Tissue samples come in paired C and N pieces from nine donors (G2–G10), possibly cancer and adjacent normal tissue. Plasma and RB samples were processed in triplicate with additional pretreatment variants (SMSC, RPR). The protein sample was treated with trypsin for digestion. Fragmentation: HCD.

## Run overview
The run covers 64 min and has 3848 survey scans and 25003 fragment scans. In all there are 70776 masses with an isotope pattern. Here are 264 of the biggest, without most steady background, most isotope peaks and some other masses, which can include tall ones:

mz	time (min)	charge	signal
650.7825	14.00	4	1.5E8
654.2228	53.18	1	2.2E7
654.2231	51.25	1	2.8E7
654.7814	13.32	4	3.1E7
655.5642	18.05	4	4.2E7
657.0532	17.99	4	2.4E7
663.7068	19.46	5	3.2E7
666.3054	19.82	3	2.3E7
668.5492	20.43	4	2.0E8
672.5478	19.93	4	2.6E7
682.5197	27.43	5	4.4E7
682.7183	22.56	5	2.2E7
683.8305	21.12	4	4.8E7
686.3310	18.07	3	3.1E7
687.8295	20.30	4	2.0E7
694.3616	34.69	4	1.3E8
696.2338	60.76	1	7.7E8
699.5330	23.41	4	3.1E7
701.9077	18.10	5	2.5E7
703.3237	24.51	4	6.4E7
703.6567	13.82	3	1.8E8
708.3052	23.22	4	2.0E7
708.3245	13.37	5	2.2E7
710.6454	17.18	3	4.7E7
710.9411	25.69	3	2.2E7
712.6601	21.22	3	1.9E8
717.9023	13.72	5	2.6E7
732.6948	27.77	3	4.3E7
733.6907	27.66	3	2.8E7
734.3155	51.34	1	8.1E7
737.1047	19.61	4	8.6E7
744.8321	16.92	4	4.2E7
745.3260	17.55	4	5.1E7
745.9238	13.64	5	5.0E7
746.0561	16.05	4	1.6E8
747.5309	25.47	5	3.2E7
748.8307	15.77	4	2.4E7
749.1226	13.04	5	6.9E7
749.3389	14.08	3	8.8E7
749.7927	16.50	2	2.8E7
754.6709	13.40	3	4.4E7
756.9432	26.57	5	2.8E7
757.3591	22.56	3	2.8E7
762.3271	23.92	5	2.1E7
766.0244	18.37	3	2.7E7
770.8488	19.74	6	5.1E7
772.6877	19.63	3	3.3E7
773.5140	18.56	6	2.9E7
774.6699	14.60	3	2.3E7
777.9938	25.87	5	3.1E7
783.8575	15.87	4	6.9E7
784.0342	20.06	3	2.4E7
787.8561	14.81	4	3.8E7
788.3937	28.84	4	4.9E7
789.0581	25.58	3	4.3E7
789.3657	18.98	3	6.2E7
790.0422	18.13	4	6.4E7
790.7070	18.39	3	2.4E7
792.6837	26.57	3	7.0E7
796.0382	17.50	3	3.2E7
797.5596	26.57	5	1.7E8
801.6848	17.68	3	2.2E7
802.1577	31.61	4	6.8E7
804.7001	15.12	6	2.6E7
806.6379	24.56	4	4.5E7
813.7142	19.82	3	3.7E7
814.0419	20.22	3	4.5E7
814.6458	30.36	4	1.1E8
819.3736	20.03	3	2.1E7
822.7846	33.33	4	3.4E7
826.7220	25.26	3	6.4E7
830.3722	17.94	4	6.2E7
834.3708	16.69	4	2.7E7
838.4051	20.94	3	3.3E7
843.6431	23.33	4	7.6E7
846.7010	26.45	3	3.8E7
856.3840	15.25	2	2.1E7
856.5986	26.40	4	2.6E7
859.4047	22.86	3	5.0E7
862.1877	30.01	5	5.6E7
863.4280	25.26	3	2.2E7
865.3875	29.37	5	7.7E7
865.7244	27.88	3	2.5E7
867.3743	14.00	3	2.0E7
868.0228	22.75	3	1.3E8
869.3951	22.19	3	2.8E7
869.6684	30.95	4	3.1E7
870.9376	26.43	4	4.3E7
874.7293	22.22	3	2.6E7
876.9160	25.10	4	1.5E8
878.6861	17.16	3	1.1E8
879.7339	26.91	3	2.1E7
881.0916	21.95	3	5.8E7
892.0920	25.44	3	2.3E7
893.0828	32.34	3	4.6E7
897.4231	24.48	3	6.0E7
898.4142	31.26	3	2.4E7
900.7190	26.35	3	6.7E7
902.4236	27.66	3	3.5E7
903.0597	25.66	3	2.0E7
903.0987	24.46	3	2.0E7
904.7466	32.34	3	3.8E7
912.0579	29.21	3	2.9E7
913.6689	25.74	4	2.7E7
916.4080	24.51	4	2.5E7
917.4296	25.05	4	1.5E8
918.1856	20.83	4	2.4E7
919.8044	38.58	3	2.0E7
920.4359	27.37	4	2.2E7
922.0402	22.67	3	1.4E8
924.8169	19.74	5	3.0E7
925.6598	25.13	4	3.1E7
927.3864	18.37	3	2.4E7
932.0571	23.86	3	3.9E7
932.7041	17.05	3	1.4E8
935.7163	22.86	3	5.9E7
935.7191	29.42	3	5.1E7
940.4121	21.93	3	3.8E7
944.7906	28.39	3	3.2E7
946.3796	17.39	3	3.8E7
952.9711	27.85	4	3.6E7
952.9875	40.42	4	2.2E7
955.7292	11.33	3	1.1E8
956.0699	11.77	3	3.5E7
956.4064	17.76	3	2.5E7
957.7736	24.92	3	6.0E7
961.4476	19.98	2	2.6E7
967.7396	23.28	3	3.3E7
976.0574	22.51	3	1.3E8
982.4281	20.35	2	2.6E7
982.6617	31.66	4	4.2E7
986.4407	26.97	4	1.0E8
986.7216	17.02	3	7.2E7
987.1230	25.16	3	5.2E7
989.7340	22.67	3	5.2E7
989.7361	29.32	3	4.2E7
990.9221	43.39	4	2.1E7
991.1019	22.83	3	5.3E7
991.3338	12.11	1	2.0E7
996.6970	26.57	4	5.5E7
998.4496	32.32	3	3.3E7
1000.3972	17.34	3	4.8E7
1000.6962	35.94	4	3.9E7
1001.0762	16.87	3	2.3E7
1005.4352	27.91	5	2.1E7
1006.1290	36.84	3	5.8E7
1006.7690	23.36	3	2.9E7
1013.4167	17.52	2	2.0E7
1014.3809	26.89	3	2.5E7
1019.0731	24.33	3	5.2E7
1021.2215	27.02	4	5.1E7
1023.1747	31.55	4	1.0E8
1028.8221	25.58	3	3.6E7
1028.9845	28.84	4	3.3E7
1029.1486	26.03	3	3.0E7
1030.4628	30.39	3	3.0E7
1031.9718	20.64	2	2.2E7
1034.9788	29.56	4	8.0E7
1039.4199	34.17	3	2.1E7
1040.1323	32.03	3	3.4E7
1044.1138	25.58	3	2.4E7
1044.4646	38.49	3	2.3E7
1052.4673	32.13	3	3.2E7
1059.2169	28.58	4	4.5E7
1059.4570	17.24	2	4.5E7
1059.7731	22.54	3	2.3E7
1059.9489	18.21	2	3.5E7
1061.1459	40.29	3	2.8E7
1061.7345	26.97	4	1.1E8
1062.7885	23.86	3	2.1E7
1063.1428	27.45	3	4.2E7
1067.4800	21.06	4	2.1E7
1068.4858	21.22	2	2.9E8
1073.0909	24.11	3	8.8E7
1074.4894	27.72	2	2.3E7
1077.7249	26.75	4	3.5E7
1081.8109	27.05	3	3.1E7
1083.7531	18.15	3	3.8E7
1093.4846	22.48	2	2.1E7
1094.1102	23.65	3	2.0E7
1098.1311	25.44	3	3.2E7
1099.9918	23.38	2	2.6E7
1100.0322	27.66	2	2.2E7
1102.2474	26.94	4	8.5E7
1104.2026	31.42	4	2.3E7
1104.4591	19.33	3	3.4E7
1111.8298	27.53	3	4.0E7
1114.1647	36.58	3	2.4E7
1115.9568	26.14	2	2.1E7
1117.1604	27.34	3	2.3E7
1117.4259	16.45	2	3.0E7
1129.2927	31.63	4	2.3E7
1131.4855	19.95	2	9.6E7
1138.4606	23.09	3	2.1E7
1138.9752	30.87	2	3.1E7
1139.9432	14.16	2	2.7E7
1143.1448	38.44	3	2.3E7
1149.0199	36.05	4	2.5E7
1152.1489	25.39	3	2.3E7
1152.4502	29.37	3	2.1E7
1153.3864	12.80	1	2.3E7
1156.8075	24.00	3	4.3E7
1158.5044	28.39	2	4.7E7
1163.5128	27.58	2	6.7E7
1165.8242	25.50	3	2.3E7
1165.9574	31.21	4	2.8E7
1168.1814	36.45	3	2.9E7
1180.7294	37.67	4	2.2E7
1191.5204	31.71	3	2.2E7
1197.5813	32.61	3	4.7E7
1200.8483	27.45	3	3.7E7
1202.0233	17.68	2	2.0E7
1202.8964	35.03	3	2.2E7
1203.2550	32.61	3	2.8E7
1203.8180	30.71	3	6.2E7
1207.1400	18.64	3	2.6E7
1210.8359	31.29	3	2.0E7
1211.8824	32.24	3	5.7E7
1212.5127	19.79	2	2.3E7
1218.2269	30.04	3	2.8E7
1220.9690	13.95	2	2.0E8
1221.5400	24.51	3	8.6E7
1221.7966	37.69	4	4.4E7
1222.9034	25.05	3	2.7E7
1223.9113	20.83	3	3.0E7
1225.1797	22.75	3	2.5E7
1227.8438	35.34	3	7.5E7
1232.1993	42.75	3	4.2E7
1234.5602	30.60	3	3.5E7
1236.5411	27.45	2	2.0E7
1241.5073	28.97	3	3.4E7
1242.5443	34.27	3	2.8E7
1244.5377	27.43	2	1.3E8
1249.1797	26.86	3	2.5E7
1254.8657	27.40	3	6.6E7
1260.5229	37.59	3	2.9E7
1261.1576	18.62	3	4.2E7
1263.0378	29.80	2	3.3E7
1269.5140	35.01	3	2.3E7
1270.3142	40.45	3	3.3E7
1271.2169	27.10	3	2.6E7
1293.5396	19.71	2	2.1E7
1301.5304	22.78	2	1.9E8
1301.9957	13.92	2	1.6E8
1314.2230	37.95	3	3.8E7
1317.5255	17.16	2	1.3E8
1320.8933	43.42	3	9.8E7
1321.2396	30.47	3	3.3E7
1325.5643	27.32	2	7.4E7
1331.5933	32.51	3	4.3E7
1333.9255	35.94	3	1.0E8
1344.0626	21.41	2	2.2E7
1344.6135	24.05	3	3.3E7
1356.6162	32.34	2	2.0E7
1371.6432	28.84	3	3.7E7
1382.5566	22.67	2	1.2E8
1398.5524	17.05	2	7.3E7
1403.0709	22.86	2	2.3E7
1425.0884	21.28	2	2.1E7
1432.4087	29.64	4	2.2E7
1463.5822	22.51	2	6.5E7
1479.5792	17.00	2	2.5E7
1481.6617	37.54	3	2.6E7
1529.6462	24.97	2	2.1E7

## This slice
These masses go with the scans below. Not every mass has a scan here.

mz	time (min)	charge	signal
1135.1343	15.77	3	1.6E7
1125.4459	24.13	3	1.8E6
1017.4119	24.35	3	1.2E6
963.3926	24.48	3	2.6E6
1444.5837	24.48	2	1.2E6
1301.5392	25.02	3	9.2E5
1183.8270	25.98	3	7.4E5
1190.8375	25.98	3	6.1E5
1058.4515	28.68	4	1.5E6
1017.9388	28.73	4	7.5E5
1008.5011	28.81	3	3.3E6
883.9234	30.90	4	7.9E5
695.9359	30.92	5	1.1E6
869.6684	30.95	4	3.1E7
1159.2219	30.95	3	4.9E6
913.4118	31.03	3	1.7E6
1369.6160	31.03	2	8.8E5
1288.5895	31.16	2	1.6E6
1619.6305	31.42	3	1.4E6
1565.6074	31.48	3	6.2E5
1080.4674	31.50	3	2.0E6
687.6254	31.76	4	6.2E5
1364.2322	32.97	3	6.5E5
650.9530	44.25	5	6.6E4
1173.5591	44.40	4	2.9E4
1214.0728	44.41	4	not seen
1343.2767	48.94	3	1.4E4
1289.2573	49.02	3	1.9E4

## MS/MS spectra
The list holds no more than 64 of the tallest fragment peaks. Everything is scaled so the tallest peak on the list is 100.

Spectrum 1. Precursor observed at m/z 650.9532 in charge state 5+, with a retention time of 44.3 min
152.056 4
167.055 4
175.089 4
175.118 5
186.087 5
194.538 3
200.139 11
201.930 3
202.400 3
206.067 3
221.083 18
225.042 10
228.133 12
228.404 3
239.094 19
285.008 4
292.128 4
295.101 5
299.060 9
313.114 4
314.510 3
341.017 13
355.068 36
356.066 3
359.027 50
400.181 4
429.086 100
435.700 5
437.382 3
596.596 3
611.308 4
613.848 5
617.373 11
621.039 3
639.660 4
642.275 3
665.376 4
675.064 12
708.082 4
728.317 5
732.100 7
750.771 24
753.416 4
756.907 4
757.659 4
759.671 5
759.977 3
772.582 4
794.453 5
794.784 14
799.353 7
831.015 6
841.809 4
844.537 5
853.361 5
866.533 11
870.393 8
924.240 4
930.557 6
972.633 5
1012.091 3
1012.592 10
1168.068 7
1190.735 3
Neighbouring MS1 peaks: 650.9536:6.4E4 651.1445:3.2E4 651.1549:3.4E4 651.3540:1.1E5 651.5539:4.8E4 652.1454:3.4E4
Fragment assignments: 175.118 [y1 +R]; 617.373 [y5]; 844.537 [y7 +VK]; 972.633 [y8 +K]; 1190.735 [y10 +AF]; 759.977 [y13++ +LSK]; 831.015 [y15++ +AA]; 866.533 [y16++ +A]; 930.557 [y17++ +Q]; 1012.091 [y18++ +Y]; 675.064 [y18+++]; 708.082 [y19+++ +V]; 750.771 [y21+++ +GA]; 794.453 [y22+++ +M]; 841.809 [y24+++ +AA]; 228.133 [b2 +NI]; 728.317 [b7]; 799.353 [b8 +A]; 870.393 [b9 +A]; 853.361 [b9-NH3]; 200.139 [a2]; 794.784 [y22+++ M+1]
Shortlist:
* NINADEAAAMGAVYQAAALSKAFKVKPFVVR (confidence 99%)

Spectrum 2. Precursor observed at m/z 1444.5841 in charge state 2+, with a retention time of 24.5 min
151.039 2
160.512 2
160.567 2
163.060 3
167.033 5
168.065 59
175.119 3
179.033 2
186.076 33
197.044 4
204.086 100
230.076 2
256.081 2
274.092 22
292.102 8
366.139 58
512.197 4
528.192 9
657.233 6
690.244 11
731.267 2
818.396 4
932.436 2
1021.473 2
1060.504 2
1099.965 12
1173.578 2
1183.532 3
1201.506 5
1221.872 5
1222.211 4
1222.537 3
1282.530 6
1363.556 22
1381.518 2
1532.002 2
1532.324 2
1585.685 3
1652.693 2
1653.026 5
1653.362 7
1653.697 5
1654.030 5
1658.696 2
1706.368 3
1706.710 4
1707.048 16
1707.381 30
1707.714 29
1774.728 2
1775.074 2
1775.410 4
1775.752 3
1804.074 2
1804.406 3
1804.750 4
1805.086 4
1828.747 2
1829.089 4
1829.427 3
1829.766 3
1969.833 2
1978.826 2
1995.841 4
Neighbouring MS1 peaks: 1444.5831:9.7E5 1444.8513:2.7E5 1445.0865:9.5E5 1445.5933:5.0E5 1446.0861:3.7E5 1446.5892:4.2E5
Fragment assignments: 175.119 [y1 +R]; 230.076 [b2 +ND]; 1381.518 [b12]; 1707.714 [b16]; 168.065 [ox HexNAc-2H2O]; 186.076 [ox HexNAc-H2O]; 204.086 [ox HexNAc]; 366.139 [ox HexHexNAc]; 528.192 [ox Hex2HexNAc]; 1099.965 [Y1++]; 1201.506 [Y2++]; 1282.530 [Y3++]; 1363.556 [Y4++]; 1995.841 [Y0]
Shortlist:
* NDAGSYEC(+57.02)EIQNPASANR plus an N-glycan near 892 Da; its composition is open (confidence 90%)

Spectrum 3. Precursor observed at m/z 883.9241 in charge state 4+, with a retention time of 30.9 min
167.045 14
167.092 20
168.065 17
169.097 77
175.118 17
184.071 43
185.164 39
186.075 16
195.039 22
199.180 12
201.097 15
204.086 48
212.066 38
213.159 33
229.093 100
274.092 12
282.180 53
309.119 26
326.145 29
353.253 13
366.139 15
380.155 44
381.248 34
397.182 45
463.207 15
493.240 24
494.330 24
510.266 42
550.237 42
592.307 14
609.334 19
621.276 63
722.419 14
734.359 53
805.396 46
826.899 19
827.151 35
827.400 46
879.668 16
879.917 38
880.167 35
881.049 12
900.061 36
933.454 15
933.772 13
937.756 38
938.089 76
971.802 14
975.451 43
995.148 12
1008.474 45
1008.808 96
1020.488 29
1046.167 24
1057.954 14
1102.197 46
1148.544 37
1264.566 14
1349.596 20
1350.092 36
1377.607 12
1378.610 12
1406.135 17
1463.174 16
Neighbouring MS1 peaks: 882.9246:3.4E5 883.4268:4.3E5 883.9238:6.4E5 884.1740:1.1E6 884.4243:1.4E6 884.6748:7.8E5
Fragment assignments: 175.118 [y1 +R]; 463.207 [y3 +C(+57.02)Q]; 550.237 [y4 +S]; 621.276 [y5 +A]; 734.359 [y6 +L]; 805.396 [y7 +A]; 933.454 [y8 +Q]; 1020.488 [y9 +S]; 1148.544 [y11 +GA]; 1377.607 [y13 +ND]; 1057.954 [y18++]; 881.049 [y23+++]; 1349.596 [y24++ +G]; 900.061 [y24+++]; 1406.135 [y25++ +I]; 937.756 [y25+++]; 975.451 [y26+++ +I]; 1008.474 [y27+++ +V]; 1046.167 [y28+++ +I]; 1102.197 [y30+++ +PA]; 826.899 [y30++++]; 229.093 [b2 +NN]; 326.145 [b3 +P]; 397.182 [b4 +A]; 510.266 [b5 +I]; 609.334 [b6 +V]; 722.419 [b7 +I]; 933.772 [b26+++]; 995.148 [b28+++ +LA]; 212.066 [b2-NH3]; 309.119 [b3-NH3]; 380.155 [b4-NH3]; 493.240 [b5-NH3]; 592.307 [b6-NH3]; 201.097 [a2]; 879.668 [prec-NH3++++]; 169.097 [int(PA)]; 185.164 [int(IV-CO)]; 213.159 [int(IV)]; 282.180 [int(PAI)]; 381.248 [int(PAIV)]; 494.330 [int(PAIVI)]; 827.151 [y30++++ M+1]; 827.400 [y30++++ M+2]; 879.917 [prec-NH3++++ M+1]; 880.167 [prec-NH3++++ M+2]; 938.089 [y25+++ M+1]; 1008.808 [y27+++ M+1]; 1350.092 [y24++ M+1]; 1378.610 [y13 M+1]
Shortlist:
* NNPAIVIIGNNGQIH(+57.02)YDHQNDGASQALASC(+57.02)QR (confidence 35%)
* NNPAIVIIGNNGQIHYDH(+57.02)QNDGASQALASC(+57.02)QR (confidence 30%)
* NNPAIVIIGNNGQIHYD(+57.02)HQNDGASQALASC(+57.02)QR (confidence 5%)

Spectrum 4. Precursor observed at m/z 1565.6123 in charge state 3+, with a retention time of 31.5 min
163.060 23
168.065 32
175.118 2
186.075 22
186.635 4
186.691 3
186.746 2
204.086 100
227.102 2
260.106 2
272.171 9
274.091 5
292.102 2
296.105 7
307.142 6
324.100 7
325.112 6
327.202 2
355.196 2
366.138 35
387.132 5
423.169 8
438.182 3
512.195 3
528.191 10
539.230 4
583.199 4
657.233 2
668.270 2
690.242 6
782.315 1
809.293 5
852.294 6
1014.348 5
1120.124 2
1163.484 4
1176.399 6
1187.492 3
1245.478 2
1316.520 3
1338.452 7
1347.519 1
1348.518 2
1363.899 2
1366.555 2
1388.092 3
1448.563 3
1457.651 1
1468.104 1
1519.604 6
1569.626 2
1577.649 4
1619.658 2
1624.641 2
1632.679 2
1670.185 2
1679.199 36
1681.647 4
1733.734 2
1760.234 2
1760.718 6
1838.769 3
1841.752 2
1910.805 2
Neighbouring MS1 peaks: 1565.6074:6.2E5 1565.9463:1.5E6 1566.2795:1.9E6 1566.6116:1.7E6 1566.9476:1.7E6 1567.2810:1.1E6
Fragment assignments: 307.142 [y2 +C(+57.02)K]; 438.182 [y3 +M]; 539.230 [y4 +T]; 668.270 [y5 +E]; 782.315 [y6 +N]; 1245.478 [y10]; 1316.520 [y11 +A]; 1366.555 [y24++]; 324.100 [b2 +C(+57.02)Y]; 423.169 [b3 +V]; 583.199 [b4 +C(+57.02)]; 809.293 [b6 +PE]; 1163.484 [b10]; 1624.641 [b14]; 1838.769 [b16 +TI]; 1347.519 [b12-H2O]; 296.105 [a2]; 168.065 [ox HexNAc-2H2O]; 186.075 [ox HexNAc-H2O]; 204.086 [ox HexNAc]; 366.138 [ox HexHexNAc]; 528.191 [ox Hex2HexNAc]; 1187.492 [Y2+++]; 1577.649 [Y0++]; 1679.199 [Y1++]; 227.102 [int(PE)]; 260.106 [int(VC(+57.02))]; 355.196 [int(PTGV)]; 387.132 [int(C(+57.02)PE)]; 1348.518 [b12-H2O M+1]
Shortlist:
* C(+57.02)YVC(+57.02)PEPTGVSDC(+57.02)VTIATC(+57.02)TTNETMC(+57.02)K carrying about 1541 Da of N-glycan of unsettled composition (confidence 90%)

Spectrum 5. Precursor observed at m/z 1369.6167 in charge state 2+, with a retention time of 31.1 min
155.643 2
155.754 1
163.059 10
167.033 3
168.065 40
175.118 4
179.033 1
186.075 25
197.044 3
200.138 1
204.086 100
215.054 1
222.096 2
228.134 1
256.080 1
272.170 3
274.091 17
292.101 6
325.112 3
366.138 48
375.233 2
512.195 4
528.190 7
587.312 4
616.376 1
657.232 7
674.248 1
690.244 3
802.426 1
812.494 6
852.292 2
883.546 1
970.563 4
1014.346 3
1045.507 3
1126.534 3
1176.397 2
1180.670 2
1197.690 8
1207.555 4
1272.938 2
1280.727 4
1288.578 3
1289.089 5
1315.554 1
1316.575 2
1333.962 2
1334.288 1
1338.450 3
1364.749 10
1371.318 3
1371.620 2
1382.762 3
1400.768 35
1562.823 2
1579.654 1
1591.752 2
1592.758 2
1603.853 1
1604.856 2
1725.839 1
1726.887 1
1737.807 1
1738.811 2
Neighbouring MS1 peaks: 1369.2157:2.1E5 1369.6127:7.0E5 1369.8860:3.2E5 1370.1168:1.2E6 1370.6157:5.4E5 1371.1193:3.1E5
Fragment assignments: 175.118 [y1 +R]; 616.376 [y5]; 812.494 [y7 +PV]; 970.563 [y9 +SA]; 228.134 [b2 +NL]; 200.138 [a2]; 168.065 [ox HexNAc-2H2O]; 186.075 [ox HexNAc-H2O]; 204.086 [ox HexNAc]; 366.138 [ox HexHexNAc]; 528.190 [ox Hex2HexNAc]; 802.426 [Y2++]; 1045.507 [Y5++]; 1197.690 [Y0]; 1400.768 [Y1]; 1603.853 [Y2]; 1604.856 [Y2 M+1]
Shortlist:
* NLSAPVTLNLR carrying about 1541 Da of N-glycan of unsettled composition (confidence 90%)

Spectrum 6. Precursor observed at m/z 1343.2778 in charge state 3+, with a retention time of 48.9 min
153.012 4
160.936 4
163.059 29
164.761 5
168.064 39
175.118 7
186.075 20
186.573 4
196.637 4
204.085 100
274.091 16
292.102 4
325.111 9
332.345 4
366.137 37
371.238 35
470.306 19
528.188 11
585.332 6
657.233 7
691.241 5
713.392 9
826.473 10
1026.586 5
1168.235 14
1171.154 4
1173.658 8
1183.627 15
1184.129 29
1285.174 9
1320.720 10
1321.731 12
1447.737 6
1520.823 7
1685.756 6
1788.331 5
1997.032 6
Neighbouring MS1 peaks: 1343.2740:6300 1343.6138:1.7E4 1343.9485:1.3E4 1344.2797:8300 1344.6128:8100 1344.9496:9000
Fragment assignments: 175.118 [y1 +R]; 371.238 [y3 +PV]; 470.306 [y4 +V]; 585.332 [y5 +D]; 713.392 [y6 +Q]; 826.473 [y7 +L]; 1026.586 [y9 +TV]; 1173.658 [y10 +F]; 1320.720 [y11 +F]; 1520.823 [y13 +SL]; 168.064 [ox HexNAc-2H2O]; 186.075 [ox HexNAc-H2O]; 204.085 [ox HexNAc]; 366.137 [ox HexHexNAc]; 528.188 [ox Hex2HexNAc]; 1183.627 [Y1++]; 1285.174 [Y2++]; 1184.129 [Y1++ M+1]; 1321.731 [y11 M+1]
Shortlist:
* VSNQTLSLFFTVLQDVPVR carrying about 1865 Da of N-glycan of unsettled composition (confidence 90%)

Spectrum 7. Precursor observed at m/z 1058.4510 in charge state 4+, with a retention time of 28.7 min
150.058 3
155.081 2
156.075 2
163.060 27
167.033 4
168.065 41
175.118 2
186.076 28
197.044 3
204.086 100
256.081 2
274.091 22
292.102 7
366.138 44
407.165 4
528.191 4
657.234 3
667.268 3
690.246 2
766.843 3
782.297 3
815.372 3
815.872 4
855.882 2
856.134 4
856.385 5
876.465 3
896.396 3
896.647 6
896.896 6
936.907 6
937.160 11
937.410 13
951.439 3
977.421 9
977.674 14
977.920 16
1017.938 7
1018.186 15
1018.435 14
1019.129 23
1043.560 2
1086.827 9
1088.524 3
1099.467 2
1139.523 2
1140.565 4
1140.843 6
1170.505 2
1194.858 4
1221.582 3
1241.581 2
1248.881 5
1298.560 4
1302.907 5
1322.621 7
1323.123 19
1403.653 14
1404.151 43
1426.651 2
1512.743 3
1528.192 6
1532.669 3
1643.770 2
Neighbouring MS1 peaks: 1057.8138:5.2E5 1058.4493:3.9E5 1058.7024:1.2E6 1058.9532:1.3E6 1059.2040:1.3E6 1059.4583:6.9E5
Fragment assignments: 667.268 [y6]; 782.297 [y7 +D]; 1099.467 [y10 +AFV]; 1170.505 [y11 +A]; 1298.560 [y13 +GA]; 1532.669 [y15 +PH]; 766.843 [y15++]; 168.065 [ox HexNAc-2H2O]; 186.076 [ox HexNAc-H2O]; 204.086 [ox HexNAc]; 366.138 [ox HexHexNAc]; 528.191 [ox Hex2HexNAc]; 815.372 [Y2++++]; 855.882 [Y3++++]; 896.396 [Y4++++]; 936.907 [Y5++++]; 951.439 [Y0+++]; 1019.129 [Y1+++]; 1086.827 [Y2+++]; 1140.843 [Y3+++]; 1194.858 [Y4+++]; 1248.881 [Y5+++]; 1426.651 [Y0++]; 1528.192 [Y1++]; 856.134 [Y3++++ M+1]; 856.385 [Y3++++ M+2]; 896.647 [Y4++++ M+1]; 896.896 [Y4++++ M+2]; 937.160 [Y5++++ M+1]; 937.410 [Y5++++ M+2]
Shortlist:
* LPNNHSTASPLGMPHGAAAFVDTC(+57.02)SGDK carrying about 1378 Da of N-glycan of unsettled composition (confidence 90%)

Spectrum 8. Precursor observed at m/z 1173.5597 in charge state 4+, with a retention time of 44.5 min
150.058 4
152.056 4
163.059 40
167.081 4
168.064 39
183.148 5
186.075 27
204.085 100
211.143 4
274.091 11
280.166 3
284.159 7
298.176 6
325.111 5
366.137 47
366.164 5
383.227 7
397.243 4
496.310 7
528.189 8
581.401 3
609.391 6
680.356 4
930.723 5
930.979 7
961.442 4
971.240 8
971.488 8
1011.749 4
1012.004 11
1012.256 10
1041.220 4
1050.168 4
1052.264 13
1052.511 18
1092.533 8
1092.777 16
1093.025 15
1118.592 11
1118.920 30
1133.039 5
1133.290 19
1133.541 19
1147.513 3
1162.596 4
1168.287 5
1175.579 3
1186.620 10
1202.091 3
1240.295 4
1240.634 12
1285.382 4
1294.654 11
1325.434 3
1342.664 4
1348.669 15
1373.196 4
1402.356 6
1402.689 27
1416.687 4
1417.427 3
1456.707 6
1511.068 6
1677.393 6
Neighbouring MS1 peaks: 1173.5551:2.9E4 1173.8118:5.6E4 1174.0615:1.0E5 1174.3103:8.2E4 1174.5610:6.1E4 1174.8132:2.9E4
Fragment assignments: 680.356 [y6]; 211.143 [b2 +LP]; 298.176 [b3 +S]; 397.243 [b4 +V]; 496.310 [b5 +V]; 609.391 [b6 +I]; 280.166 [b3-H2O]; 183.148 [a2]; 581.401 [a6]; 168.064 [ox HexNAc-2H2O]; 186.075 [ox HexNAc-H2O]; 204.085 [ox HexNAc]; 366.137 [ox HexHexNAc]; 528.189 [ox Hex2HexNAc]; 1118.592 [Y1+++]; 1240.295 [Y3+++]; 1677.393 [Y1++]; 284.159 [int(PSV)]; 383.227 [int(PSVV)]; 1118.920 [Y1+++ M+1]; 1240.634 [Y3+++ M+1]
Shortlist:
* LPSVVIPLHYDLFVHPNLTSLDFVASEK, glycosylated (about 1541 Da of glycan, composition uncertain) (confidence 90%)

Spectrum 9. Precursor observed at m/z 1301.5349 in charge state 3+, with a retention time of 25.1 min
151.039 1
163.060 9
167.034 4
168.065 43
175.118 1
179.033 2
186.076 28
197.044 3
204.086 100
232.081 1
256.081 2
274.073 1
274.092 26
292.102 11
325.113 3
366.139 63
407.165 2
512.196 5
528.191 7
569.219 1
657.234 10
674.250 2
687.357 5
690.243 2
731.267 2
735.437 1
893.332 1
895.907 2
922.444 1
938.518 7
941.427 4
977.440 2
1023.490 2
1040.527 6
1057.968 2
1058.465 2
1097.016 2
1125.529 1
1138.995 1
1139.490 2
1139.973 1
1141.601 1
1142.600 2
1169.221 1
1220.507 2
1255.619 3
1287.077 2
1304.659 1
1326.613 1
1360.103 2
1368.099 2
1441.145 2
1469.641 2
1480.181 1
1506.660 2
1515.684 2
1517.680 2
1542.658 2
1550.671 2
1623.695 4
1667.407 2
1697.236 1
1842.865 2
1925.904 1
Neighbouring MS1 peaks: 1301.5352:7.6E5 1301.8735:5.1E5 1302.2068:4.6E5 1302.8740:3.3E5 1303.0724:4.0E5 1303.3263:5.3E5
Fragment assignments: 175.118 [y1 +R]; 687.357 [y7]; 1040.527 [y12]; 1255.619 [y15 +SGA]; 1023.490 [y12-NH3]; 1139.490 [b14-NH3]; 168.065 [ox HexNAc-2H2O]; 186.076 [ox HexNAc-H2O]; 204.086 [ox HexNAc]; 274.092 [ox NeuAc-H2O]; 292.102 [ox NeuAc]; 366.139 [ox HexHexNAc]; 512.196 [ox HexHexNAcFuc]; 528.191 [ox Hex2HexNAc]; 657.234 [ox HexHexNAcNeuAc]; 1287.077 [Y4++]; 1368.099 [Y5++]; 1842.865 [Y0]
Shortlist:
* N(+2059.73)ATSVDSGAPGGAAPGGPGFR (confidence 90%)

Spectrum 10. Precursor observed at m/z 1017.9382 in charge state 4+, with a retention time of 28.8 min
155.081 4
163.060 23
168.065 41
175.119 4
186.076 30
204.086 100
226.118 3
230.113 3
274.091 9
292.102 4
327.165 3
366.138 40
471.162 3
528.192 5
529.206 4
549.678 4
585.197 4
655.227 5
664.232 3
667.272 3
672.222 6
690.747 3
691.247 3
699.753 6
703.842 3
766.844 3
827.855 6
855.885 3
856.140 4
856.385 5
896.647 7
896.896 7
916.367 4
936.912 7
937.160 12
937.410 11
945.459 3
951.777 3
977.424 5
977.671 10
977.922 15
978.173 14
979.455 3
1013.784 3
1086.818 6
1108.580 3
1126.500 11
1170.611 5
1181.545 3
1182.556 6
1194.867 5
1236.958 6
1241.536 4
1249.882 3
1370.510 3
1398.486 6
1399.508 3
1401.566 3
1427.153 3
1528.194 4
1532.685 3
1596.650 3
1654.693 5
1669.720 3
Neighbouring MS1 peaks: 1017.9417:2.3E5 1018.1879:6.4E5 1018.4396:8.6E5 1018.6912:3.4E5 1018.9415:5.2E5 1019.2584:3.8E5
Fragment assignments: -
Shortlist: unknown

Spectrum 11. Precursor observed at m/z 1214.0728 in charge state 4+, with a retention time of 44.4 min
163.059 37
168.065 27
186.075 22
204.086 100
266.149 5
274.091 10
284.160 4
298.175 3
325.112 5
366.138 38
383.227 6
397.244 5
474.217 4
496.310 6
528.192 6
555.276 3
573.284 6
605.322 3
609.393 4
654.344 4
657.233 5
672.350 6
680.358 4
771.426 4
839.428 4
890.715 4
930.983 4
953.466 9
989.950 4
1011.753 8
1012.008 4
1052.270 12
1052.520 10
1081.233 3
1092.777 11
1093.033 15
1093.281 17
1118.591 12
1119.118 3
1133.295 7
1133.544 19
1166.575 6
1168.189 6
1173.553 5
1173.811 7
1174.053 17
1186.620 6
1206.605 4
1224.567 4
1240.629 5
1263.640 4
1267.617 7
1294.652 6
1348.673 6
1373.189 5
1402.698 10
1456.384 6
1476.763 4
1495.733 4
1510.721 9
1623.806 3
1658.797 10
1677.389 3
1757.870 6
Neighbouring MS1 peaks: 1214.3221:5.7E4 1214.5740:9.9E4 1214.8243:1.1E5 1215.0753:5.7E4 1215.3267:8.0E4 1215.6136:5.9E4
Fragment assignments: -
Shortlist: unknown

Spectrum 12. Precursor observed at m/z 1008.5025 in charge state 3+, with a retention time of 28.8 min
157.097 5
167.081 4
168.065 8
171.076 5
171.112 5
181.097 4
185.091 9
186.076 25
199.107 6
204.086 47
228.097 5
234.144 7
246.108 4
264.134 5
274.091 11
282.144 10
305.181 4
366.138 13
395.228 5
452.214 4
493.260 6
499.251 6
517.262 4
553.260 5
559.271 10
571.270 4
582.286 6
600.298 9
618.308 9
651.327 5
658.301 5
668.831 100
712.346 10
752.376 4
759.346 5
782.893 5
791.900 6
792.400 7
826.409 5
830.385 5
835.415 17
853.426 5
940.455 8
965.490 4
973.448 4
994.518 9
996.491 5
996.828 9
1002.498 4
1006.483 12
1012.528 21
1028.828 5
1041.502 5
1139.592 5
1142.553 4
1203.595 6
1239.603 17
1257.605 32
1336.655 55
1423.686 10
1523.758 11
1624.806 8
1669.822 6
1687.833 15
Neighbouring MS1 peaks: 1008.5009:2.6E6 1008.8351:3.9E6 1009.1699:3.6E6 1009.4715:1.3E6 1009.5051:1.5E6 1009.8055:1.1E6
Fragment assignments: 234.144 [y2 +SK]; 305.181 [y3 +A]; 493.260 [y5 +ST]; 651.327 [y7 +SA]; 752.376 [y8 +T]; 853.426 [y9 +T]; 940.455 [y10 +S]; 1041.502 [y11 +T]; 1142.553 [y12 +T]; 1239.603 [y13 +P]; 1336.655 [y14 +P]; 668.831 [y14++]; 1423.686 [y15 +S]; 712.346 [y15++]; 1006.483 [y21++]; 1203.595 [y25++]; 246.108 [b3 +TSG]; 517.262 [b6 +LGT]; 618.308 [b7 +T]; 1012.528 [b11]; 1687.833 [b18]; 835.415 [y9-H2O]; 171.076 [b2-H2O]; 228.097 [b3-H2O]; 499.251 [b6-H2O]; 600.298 [b7-H2O]; 994.518 [b11-H2O]; 1669.822 [b18-H2O]; 1002.498 [prec-H2O+++]; 157.097 [int(PS-CO)]; 167.081 [int(PS-H2O)]; 171.112 [int(GL)]; 181.097 [int(TP-H2O)]; 185.091 [int(PS)]; 199.107 [int(TP)]; 264.134 [int(PSP-H2O)]; 282.144 [int(PSP)]; 395.228 [int(PSPI)]
Shortlist:
* TSGLGTTPSPIPTTSTTSPPTTSTTSASTASK (confidence 99%)

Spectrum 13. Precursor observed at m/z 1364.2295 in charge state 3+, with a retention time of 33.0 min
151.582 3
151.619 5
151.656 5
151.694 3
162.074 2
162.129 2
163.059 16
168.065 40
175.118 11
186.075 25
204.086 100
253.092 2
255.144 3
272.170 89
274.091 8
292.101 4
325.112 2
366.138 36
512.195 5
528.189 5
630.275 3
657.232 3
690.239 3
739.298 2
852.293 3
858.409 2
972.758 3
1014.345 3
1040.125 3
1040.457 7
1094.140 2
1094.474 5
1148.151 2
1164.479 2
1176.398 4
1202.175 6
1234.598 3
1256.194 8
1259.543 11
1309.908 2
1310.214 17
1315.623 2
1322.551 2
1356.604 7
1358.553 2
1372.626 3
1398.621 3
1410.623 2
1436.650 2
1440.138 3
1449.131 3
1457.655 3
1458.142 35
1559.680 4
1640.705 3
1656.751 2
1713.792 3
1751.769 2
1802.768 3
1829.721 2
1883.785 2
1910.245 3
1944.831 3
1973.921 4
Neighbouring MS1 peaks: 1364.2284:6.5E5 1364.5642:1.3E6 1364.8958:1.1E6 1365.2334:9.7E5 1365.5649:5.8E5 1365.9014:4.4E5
Fragment assignments: 175.118 [y1 +R]; 858.409 [y7]; 1259.543 [y11]; 630.275 [y11++]; 1372.626 [y12 +L]; 1713.792 [y15 +PLM]; 1973.921 [y17 +PY]; 739.298 [b6]; 1436.650 [b12-NH3]; 168.065 [ox HexNAc-2H2O]; 186.075 [ox HexNAc-H2O]; 204.086 [ox HexNAc]; 366.138 [ox HexHexNAc]; 528.189 [ox Hex2HexNAc]; 1040.125 [Y2+++]; 1094.140 [Y3+++]; 1148.151 [Y4+++]; 1202.175 [Y5+++]; 1356.604 [Y0++]; 1458.142 [Y1++]; 1559.680 [Y2++]; 1640.705 [Y3++]; 1802.768 [Y5++]; 1040.457 [Y2+++ M+1]; 1094.474 [Y3+++ M+1]
Shortlist:
* NETQHEPYPLMLPGC(+57.02)SPSC(+57.02)PLER, glycosylated (about 1378 Da of glycan, composition uncertain) (confidence 90%)

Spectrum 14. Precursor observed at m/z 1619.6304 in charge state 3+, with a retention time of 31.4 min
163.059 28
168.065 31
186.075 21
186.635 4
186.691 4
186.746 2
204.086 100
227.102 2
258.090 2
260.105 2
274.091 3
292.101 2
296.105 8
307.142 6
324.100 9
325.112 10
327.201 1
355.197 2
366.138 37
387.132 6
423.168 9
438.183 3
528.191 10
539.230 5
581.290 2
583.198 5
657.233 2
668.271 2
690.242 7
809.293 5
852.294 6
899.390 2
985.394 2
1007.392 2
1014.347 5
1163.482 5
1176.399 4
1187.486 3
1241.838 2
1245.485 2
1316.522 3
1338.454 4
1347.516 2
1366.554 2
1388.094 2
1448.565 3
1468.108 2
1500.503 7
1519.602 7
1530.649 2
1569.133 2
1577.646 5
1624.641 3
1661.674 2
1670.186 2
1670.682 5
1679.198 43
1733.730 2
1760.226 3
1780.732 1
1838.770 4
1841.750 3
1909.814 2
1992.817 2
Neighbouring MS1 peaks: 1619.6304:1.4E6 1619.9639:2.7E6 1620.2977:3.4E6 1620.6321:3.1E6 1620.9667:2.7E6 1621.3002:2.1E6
Fragment assignments: 307.142 [y2 +C(+57.02)K]; 438.183 [y3 +M]; 539.230 [y4 +T]; 668.271 [y5 +E]; 1245.485 [y10]; 1316.522 [y11 +A]; 1530.649 [y13 +TI]; 324.100 [b2 +C(+57.02)Y]; 423.168 [b3 +V]; 583.198 [b4 +C(+57.02)]; 809.293 [b6 +PE]; 1007.392 [b8 +PT]; 1163.482 [b10 +GV]; 1624.641 [b14]; 1838.770 [b16 +TI]; 1909.814 [b17 +A]; 296.105 [a2]; 168.065 [ox HexNAc-2H2O]; 186.075 [ox HexNAc-H2O]; 204.086 [ox HexNAc]; 366.138 [ox HexHexNAc]; 528.191 [ox Hex2HexNAc]; 1187.486 [Y2+++]; 1577.646 [Y0++]; 1679.198 [Y1++]; 1780.732 [Y2++]; 227.102 [int(PE)]; 258.090 [int(C(+57.02)P)]; 260.105 [int(VC(+57.02))]; 355.197 [int(PTGV)]; 387.132 [int(C(+57.02)PE)]; 581.290 [int(PEPTGV)]
Shortlist:
* C(+57.02)YVC(+57.02)PEPTGVSDC(+57.02)VTIATC(+57.02)TTNETMC(+57.02)K with an N-glycan of about 1703 Da, composition not settled (confidence 90%)

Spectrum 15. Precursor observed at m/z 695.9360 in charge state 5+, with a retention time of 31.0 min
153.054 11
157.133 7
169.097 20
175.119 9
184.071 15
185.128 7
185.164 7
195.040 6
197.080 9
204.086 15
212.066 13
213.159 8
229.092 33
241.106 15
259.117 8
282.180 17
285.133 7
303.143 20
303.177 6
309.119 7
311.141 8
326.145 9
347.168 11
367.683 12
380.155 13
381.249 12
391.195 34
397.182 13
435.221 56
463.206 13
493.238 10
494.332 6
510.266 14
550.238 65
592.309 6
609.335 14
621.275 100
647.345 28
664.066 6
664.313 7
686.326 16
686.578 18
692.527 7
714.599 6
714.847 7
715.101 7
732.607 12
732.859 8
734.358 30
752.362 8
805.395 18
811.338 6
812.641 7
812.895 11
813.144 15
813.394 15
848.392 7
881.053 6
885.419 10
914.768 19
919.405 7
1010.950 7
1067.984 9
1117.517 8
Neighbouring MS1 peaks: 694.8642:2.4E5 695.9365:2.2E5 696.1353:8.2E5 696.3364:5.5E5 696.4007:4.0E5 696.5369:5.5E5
Fragment assignments: 175.119 [y1 +R]; 303.177 [y2 +Q]; 463.206 [y3 +C(+57.02)]; 550.238 [y4 +S]; 621.275 [y5 +A]; 311.141 [y5++]; 734.358 [y6 +L]; 367.683 [y6++]; 805.395 [y7 +A]; 881.053 [y24+++]; 229.092 [b2 +NN]; 326.145 [b3 +P]; 397.182 [b4 +A]; 510.266 [b5 +I]; 609.335 [b6 +V]; 914.768 [b26+++]; 212.066 [b2-NH3]; 309.119 [b3-NH3]; 380.155 [b4-NH3]; 493.238 [b5-NH3]; 592.309 [b6-NH3]; 692.527 [prec-NH3^5]; 157.133 [int(AI-CO)]; 169.097 [int(PA)]; 185.128 [int(AI)]; 185.164 [int(IV-CO)]; 213.159 [int(IV)]; 282.180 [int(PAI)]; 381.249 [int(PAIV)]; 494.332 [int(PAIVI)]
Shortlist:
* NNPAIVIIGNNGQIHYDHQNDGASQALASC(+57.02)QR (confidence 90%)

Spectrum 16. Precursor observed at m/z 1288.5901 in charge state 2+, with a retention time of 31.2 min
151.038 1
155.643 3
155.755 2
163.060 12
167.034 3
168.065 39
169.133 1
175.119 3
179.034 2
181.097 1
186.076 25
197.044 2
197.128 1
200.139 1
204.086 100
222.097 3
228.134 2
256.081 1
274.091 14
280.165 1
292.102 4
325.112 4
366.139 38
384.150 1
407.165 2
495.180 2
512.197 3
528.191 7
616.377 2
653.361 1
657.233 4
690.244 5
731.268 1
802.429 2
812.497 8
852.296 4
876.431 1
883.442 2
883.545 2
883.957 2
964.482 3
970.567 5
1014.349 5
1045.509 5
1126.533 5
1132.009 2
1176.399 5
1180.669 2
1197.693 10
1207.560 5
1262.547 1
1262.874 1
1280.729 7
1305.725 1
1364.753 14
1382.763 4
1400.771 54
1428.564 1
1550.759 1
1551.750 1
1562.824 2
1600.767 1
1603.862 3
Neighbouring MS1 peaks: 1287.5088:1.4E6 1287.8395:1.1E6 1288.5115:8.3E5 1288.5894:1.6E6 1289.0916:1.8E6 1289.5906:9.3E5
Fragment assignments: 175.119 [y1 +R]; 616.377 [y5]; 812.497 [y7 +PV]; 970.567 [y9 +SA]; 228.134 [b2 +NL]; 200.139 [a2]; 168.065 [ox HexNAc-2H2O]; 186.076 [ox HexNAc-H2O]; 204.086 [ox HexNAc]; 366.139 [ox HexHexNAc]; 528.191 [ox Hex2HexNAc]; 802.429 [Y2++]; 964.482 [Y4++]; 1045.509 [Y5++]; 1197.693 [Y0]; 1400.771 [Y1]; 1603.862 [Y2]; 169.133 [int(PV-CO)]; 197.128 [int(PV)]
Shortlist:
* NLSAPVTLNLR carrying about 1378 Da of N-glycan of unsettled composition (confidence 90%)

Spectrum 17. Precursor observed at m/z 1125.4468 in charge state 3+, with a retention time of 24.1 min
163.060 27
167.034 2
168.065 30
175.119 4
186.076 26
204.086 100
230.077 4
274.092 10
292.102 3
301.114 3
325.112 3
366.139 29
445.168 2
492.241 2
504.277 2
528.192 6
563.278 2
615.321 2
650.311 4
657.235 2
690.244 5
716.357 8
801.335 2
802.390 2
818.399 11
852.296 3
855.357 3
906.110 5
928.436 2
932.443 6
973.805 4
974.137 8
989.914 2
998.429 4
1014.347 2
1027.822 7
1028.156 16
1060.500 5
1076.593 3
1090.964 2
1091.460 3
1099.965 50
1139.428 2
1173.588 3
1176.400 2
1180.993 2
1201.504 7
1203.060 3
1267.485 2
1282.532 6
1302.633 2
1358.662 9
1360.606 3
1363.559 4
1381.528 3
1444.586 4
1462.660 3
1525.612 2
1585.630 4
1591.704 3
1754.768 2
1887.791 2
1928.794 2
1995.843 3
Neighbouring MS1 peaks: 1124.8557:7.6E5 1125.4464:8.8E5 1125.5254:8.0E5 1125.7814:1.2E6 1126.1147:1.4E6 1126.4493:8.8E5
Fragment assignments: 175.119 [y1 +R]; 615.321 [y6]; 230.077 [b2 +ND]; 301.114 [b3 +A]; 445.168 [b5 +GS]; 1139.428 [b10]; 1267.485 [b11 +Q]; 1381.528 [b12 +N]; 168.065 [ox HexNAc-2H2O]; 186.076 [ox HexNAc-H2O]; 204.086 [ox HexNAc]; 366.139 [ox HexHexNAc]; 528.192 [ox Hex2HexNAc]; 801.335 [Y2+++]; 855.357 [Y3+++]; 998.429 [Y0++]; 1099.965 [Y1++]; 1201.504 [Y2++]; 1282.532 [Y3++]; 1363.559 [Y4++]; 1444.586 [Y5++]; 1995.843 [Y0]
Shortlist:
* NDAGSYEC(+57.02)EIQNPASANR carrying about 1378 Da of N-glycan of unsettled composition (confidence 90%)

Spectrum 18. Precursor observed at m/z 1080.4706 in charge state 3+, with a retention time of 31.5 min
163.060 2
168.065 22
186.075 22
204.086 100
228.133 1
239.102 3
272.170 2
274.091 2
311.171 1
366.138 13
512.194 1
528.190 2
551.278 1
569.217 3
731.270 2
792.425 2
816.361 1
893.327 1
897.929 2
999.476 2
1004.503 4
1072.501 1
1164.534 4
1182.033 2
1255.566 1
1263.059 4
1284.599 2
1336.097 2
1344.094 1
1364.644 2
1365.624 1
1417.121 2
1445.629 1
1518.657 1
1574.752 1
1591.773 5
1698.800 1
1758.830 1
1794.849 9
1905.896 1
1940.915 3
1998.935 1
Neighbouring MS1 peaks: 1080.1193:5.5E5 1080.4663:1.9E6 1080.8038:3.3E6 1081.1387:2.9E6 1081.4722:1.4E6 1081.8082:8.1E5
Fragment assignments: 551.278 [y4]; 792.425 [y7 +GAL]; 1004.503 [y9 +PD]; 1164.534 [y10 +C(+57.02)]; 1364.644 [y12 +TV]; 228.133 [b2 +NL]; 311.171 [b3-H2O]; 168.065 [ox HexNAc-2H2O]; 186.075 [ox HexNAc-H2O]; 204.086 [ox HexNAc]; 366.138 [ox HexHexNAc]; 512.194 [ox HexHexNAcFuc]; 528.190 [ox Hex2HexNAc]; 897.929 [Y1++]; 999.476 [Y2++]; 1072.501 [Y2+Fuc++]; 1591.773 [Y0]; 1794.849 [Y1]; 1940.915 [Y1+Fuc]
Shortlist:
* N(+1647.61)LTVC(+57.02)PDGALFEQK (confidence 90%)

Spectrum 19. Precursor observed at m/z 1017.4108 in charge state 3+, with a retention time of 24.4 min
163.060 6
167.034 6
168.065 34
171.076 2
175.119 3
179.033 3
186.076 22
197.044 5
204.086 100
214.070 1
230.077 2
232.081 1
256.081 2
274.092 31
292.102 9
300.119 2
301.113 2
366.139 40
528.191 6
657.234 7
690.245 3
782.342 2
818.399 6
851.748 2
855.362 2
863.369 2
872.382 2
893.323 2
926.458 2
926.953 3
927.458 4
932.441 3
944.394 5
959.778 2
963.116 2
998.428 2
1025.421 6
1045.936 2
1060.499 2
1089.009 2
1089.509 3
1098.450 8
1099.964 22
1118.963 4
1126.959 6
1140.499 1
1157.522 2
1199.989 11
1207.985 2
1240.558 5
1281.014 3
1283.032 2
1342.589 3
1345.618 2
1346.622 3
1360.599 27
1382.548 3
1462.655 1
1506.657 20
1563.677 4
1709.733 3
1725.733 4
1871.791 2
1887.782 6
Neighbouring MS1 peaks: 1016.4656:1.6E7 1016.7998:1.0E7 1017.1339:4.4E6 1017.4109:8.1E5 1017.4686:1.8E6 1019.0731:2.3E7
Fragment assignments: -
Shortlist: not identified

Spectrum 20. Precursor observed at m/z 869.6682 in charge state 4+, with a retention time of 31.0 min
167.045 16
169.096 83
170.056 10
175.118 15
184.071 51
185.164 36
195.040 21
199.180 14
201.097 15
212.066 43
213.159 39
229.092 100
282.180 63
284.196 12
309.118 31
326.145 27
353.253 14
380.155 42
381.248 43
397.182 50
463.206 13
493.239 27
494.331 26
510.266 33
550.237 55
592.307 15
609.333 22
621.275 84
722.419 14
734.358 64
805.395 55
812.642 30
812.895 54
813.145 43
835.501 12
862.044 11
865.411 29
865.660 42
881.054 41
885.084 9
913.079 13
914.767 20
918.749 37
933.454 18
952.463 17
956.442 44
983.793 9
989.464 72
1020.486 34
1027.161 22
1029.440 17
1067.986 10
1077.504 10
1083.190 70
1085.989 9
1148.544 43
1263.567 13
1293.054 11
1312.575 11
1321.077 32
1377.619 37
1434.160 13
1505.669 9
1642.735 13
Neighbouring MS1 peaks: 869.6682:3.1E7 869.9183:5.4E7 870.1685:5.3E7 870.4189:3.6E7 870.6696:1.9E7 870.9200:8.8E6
Same neutral mass as scan 15, in a different charge state and at about the same time. Shared peaks include scan 15's b26+++, y1, y3, y4, y5, y6, y7 and y24+++.
Fragment assignments: 175.118 [y1 +R]; 463.206 [y3 +C(+57.02)Q]; 550.237 [y4 +S]; 621.275 [y5 +A]; 734.358 [y6 +L]; 805.395 [y7 +A]; 933.454 [y8 +Q]; 1020.486 [y9 +S]; 1148.544 [y11 +GA]; 1263.567 [y12 +D]; 1377.619 [y13 +N]; 1505.669 [y14 +Q]; 1642.735 [y15 +H]; 1029.440 [y18++ +HYD]; 1085.989 [y19++ +I]; 862.044 [y23+++]; 1321.077 [y24++ +G]; 881.054 [y24+++]; 918.749 [y25+++ +I]; 1434.160 [y26++ +I]; 956.442 [y26+++]; 989.464 [y27+++ +V]; 1027.161 [y28+++ +I]; 1083.190 [y30+++ +PA]; 812.642 [y30++++]; 229.092 [b2 +NN]; 326.145 [b3 +P]; 397.182 [b4 +A]; 510.266 [b5 +I]; 609.333 [b6 +V]; 722.419 [b7 +I]; 835.501 [b8 +I]; 914.767 [b26+++]; 952.463 [b27+++ +L]; 1312.575 [y24-NH3++]; 212.066 [b2-NH3]; 309.118 [b3-NH3]; 380.155 [b4-NH3]; 493.239 [b5-NH3]; 592.307 [b6-NH3]; 201.097 [a2]; 865.411 [prec-NH3++++]; 169.096 [int(PA)]; 185.164 [int(IV-CO)]; 213.159 [int(IV)]; 282.180 [int(PAI)]; 284.196 [int(AIV)]; 381.248 [int(PAIV)]; 494.331 [int(PAIVI)]; 812.895 [y30++++ M+1]; 813.145 [y30++++ M+2]; 865.660 [prec-NH3++++ M+1]
Shortlist:
* NNPAIVIIGNNGQIHYDHQNDGASQALASC(+57.02)QR (confidence 99%)

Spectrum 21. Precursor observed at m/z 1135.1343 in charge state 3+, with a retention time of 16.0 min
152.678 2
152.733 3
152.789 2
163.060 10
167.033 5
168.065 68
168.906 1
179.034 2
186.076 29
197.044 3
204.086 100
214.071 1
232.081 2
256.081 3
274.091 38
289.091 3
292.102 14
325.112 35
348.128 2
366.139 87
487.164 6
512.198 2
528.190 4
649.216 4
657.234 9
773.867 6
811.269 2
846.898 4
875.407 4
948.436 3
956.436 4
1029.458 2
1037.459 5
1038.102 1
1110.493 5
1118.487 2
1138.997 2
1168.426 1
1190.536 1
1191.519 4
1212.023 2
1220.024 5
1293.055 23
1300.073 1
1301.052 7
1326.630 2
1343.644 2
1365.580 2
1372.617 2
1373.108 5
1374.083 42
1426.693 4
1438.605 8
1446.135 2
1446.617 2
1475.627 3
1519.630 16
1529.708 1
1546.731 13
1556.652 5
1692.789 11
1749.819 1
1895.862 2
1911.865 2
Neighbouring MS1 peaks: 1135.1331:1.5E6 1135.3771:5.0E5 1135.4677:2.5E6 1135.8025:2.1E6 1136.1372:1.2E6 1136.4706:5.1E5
Fragment assignments: -
Shortlist: unassigned

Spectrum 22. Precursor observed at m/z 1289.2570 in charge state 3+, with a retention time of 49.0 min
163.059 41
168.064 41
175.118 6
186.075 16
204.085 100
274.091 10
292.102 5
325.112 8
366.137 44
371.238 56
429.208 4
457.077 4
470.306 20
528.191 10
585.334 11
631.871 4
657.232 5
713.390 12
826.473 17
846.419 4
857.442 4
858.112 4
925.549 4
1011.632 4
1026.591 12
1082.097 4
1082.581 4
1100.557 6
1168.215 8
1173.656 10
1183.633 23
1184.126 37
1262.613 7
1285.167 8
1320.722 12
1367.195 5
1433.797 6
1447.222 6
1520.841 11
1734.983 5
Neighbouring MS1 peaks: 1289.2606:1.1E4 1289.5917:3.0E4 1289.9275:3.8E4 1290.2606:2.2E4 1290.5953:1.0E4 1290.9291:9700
Fragment assignments: 175.118 [y1 +R]; 371.238 [y3 +PV]; 470.306 [y4 +V]; 585.334 [y5 +D]; 713.390 [y6 +Q]; 826.473 [y7 +L]; 925.549 [y8 +V]; 1026.591 [y9 +T]; 1173.656 [y10 +F]; 1320.722 [y11 +F]; 1433.797 [y12 +L]; 1520.841 [y13 +S]; 1734.983 [y15 +TL]; 429.208 [b4]; 168.064 [ox HexNAc-2H2O]; 186.075 [ox HexNAc-H2O]; 204.085 [ox HexNAc]; 366.137 [ox HexHexNAc]; 528.191 [ox Hex2HexNAc]; 1082.097 [Y0++]; 1183.633 [Y1++]; 1285.167 [Y2++]; 1447.222 [Y4++]; 1184.126 [Y1++ M+1]
Shortlist:
* VSNQTLSLFFTVLQDVPVR with an N-glycan of about 1703 Da, composition not settled (confidence 90%)

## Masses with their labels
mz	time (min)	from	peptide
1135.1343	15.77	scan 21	unknown
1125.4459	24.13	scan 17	NDAGSYEC(+57.02)EIQNPASANR carrying about 1378 Da of N-glycan of unsettled composition
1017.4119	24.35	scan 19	unknown
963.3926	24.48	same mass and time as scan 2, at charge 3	NDAGSYEC(+57.02)EIQNPASANR with an N-glycan of about 892 Da, composition not settled
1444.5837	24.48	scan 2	NDAGSYEC(+57.02)EIQNPASANR carrying about 892 Da of N-glycan of unsettled composition
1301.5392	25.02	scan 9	N(+2059.73)ATSVDSGAPGGAAPGGPGFR
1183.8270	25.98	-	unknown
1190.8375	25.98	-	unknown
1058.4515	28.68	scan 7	LPNNHSTASPLGMPHGAAAFVDTC(+57.02)SGDK plus an N-glycan near 1378 Da; its composition is open
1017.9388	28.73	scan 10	unknown
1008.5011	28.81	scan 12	TSGLGTTPSPIPTTSTTSPPTTSTTSASTASK
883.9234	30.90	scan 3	NNPAIVIIGNNGQIH(+57.02)YDHQNDGASQALASC(+57.02)QR (only a guess)
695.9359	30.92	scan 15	NNPAIVIIGNNGQIHYDHQNDGASQALASC(+57.02)QR
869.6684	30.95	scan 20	NNPAIVIIGNNGQIHYDHQNDGASQALASC(+57.02)QR
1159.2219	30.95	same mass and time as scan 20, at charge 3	NNPAIVIIGNNGQIHYDHQNDGASQALASC(+57.02)QR
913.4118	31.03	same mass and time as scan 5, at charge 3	NLSAPVTLNLR carrying about 1541 Da of N-glycan of unsettled composition
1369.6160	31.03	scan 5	NLSAPVTLNLR plus an N-glycan near 1541 Da; its composition is open
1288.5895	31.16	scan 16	NLSAPVTLNLR with an N-glycan of about 1378 Da, composition not settled
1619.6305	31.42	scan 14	C(+57.02)YVC(+57.02)PEPTGVSDC(+57.02)VTIATC(+57.02)TTNETMC(+57.02)K, glycosylated (about 1703 Da of glycan, composition uncertain)
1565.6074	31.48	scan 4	C(+57.02)YVC(+57.02)PEPTGVSDC(+57.02)VTIATC(+57.02)TTNETMC(+57.02)K plus an N-glycan near 1541 Da; its composition is open
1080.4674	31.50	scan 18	N(+1647.61)LTVC(+57.02)PDGALFEQK
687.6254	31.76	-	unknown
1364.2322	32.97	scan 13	NETQHEPYPLMLPGC(+57.02)SPSC(+57.02)PLER plus an N-glycan near 1378 Da; its composition is open
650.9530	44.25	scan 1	NINADEAAAMGAVYQAAALSKAFKVKPFVVR
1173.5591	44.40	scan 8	LPSVVIPLHYDLFVHPNLTSLDFVASEK carrying about 1541 Da of N-glycan of unsettled composition
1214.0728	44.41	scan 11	unknown
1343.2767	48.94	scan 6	VSNQTLSLFFTVLQDVPVR carrying about 1865 Da of N-glycan of unsettled composition
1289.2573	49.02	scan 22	VSNQTLSLFFTVLQDVPVR plus an N-glycan near 1703 Da; its composition is open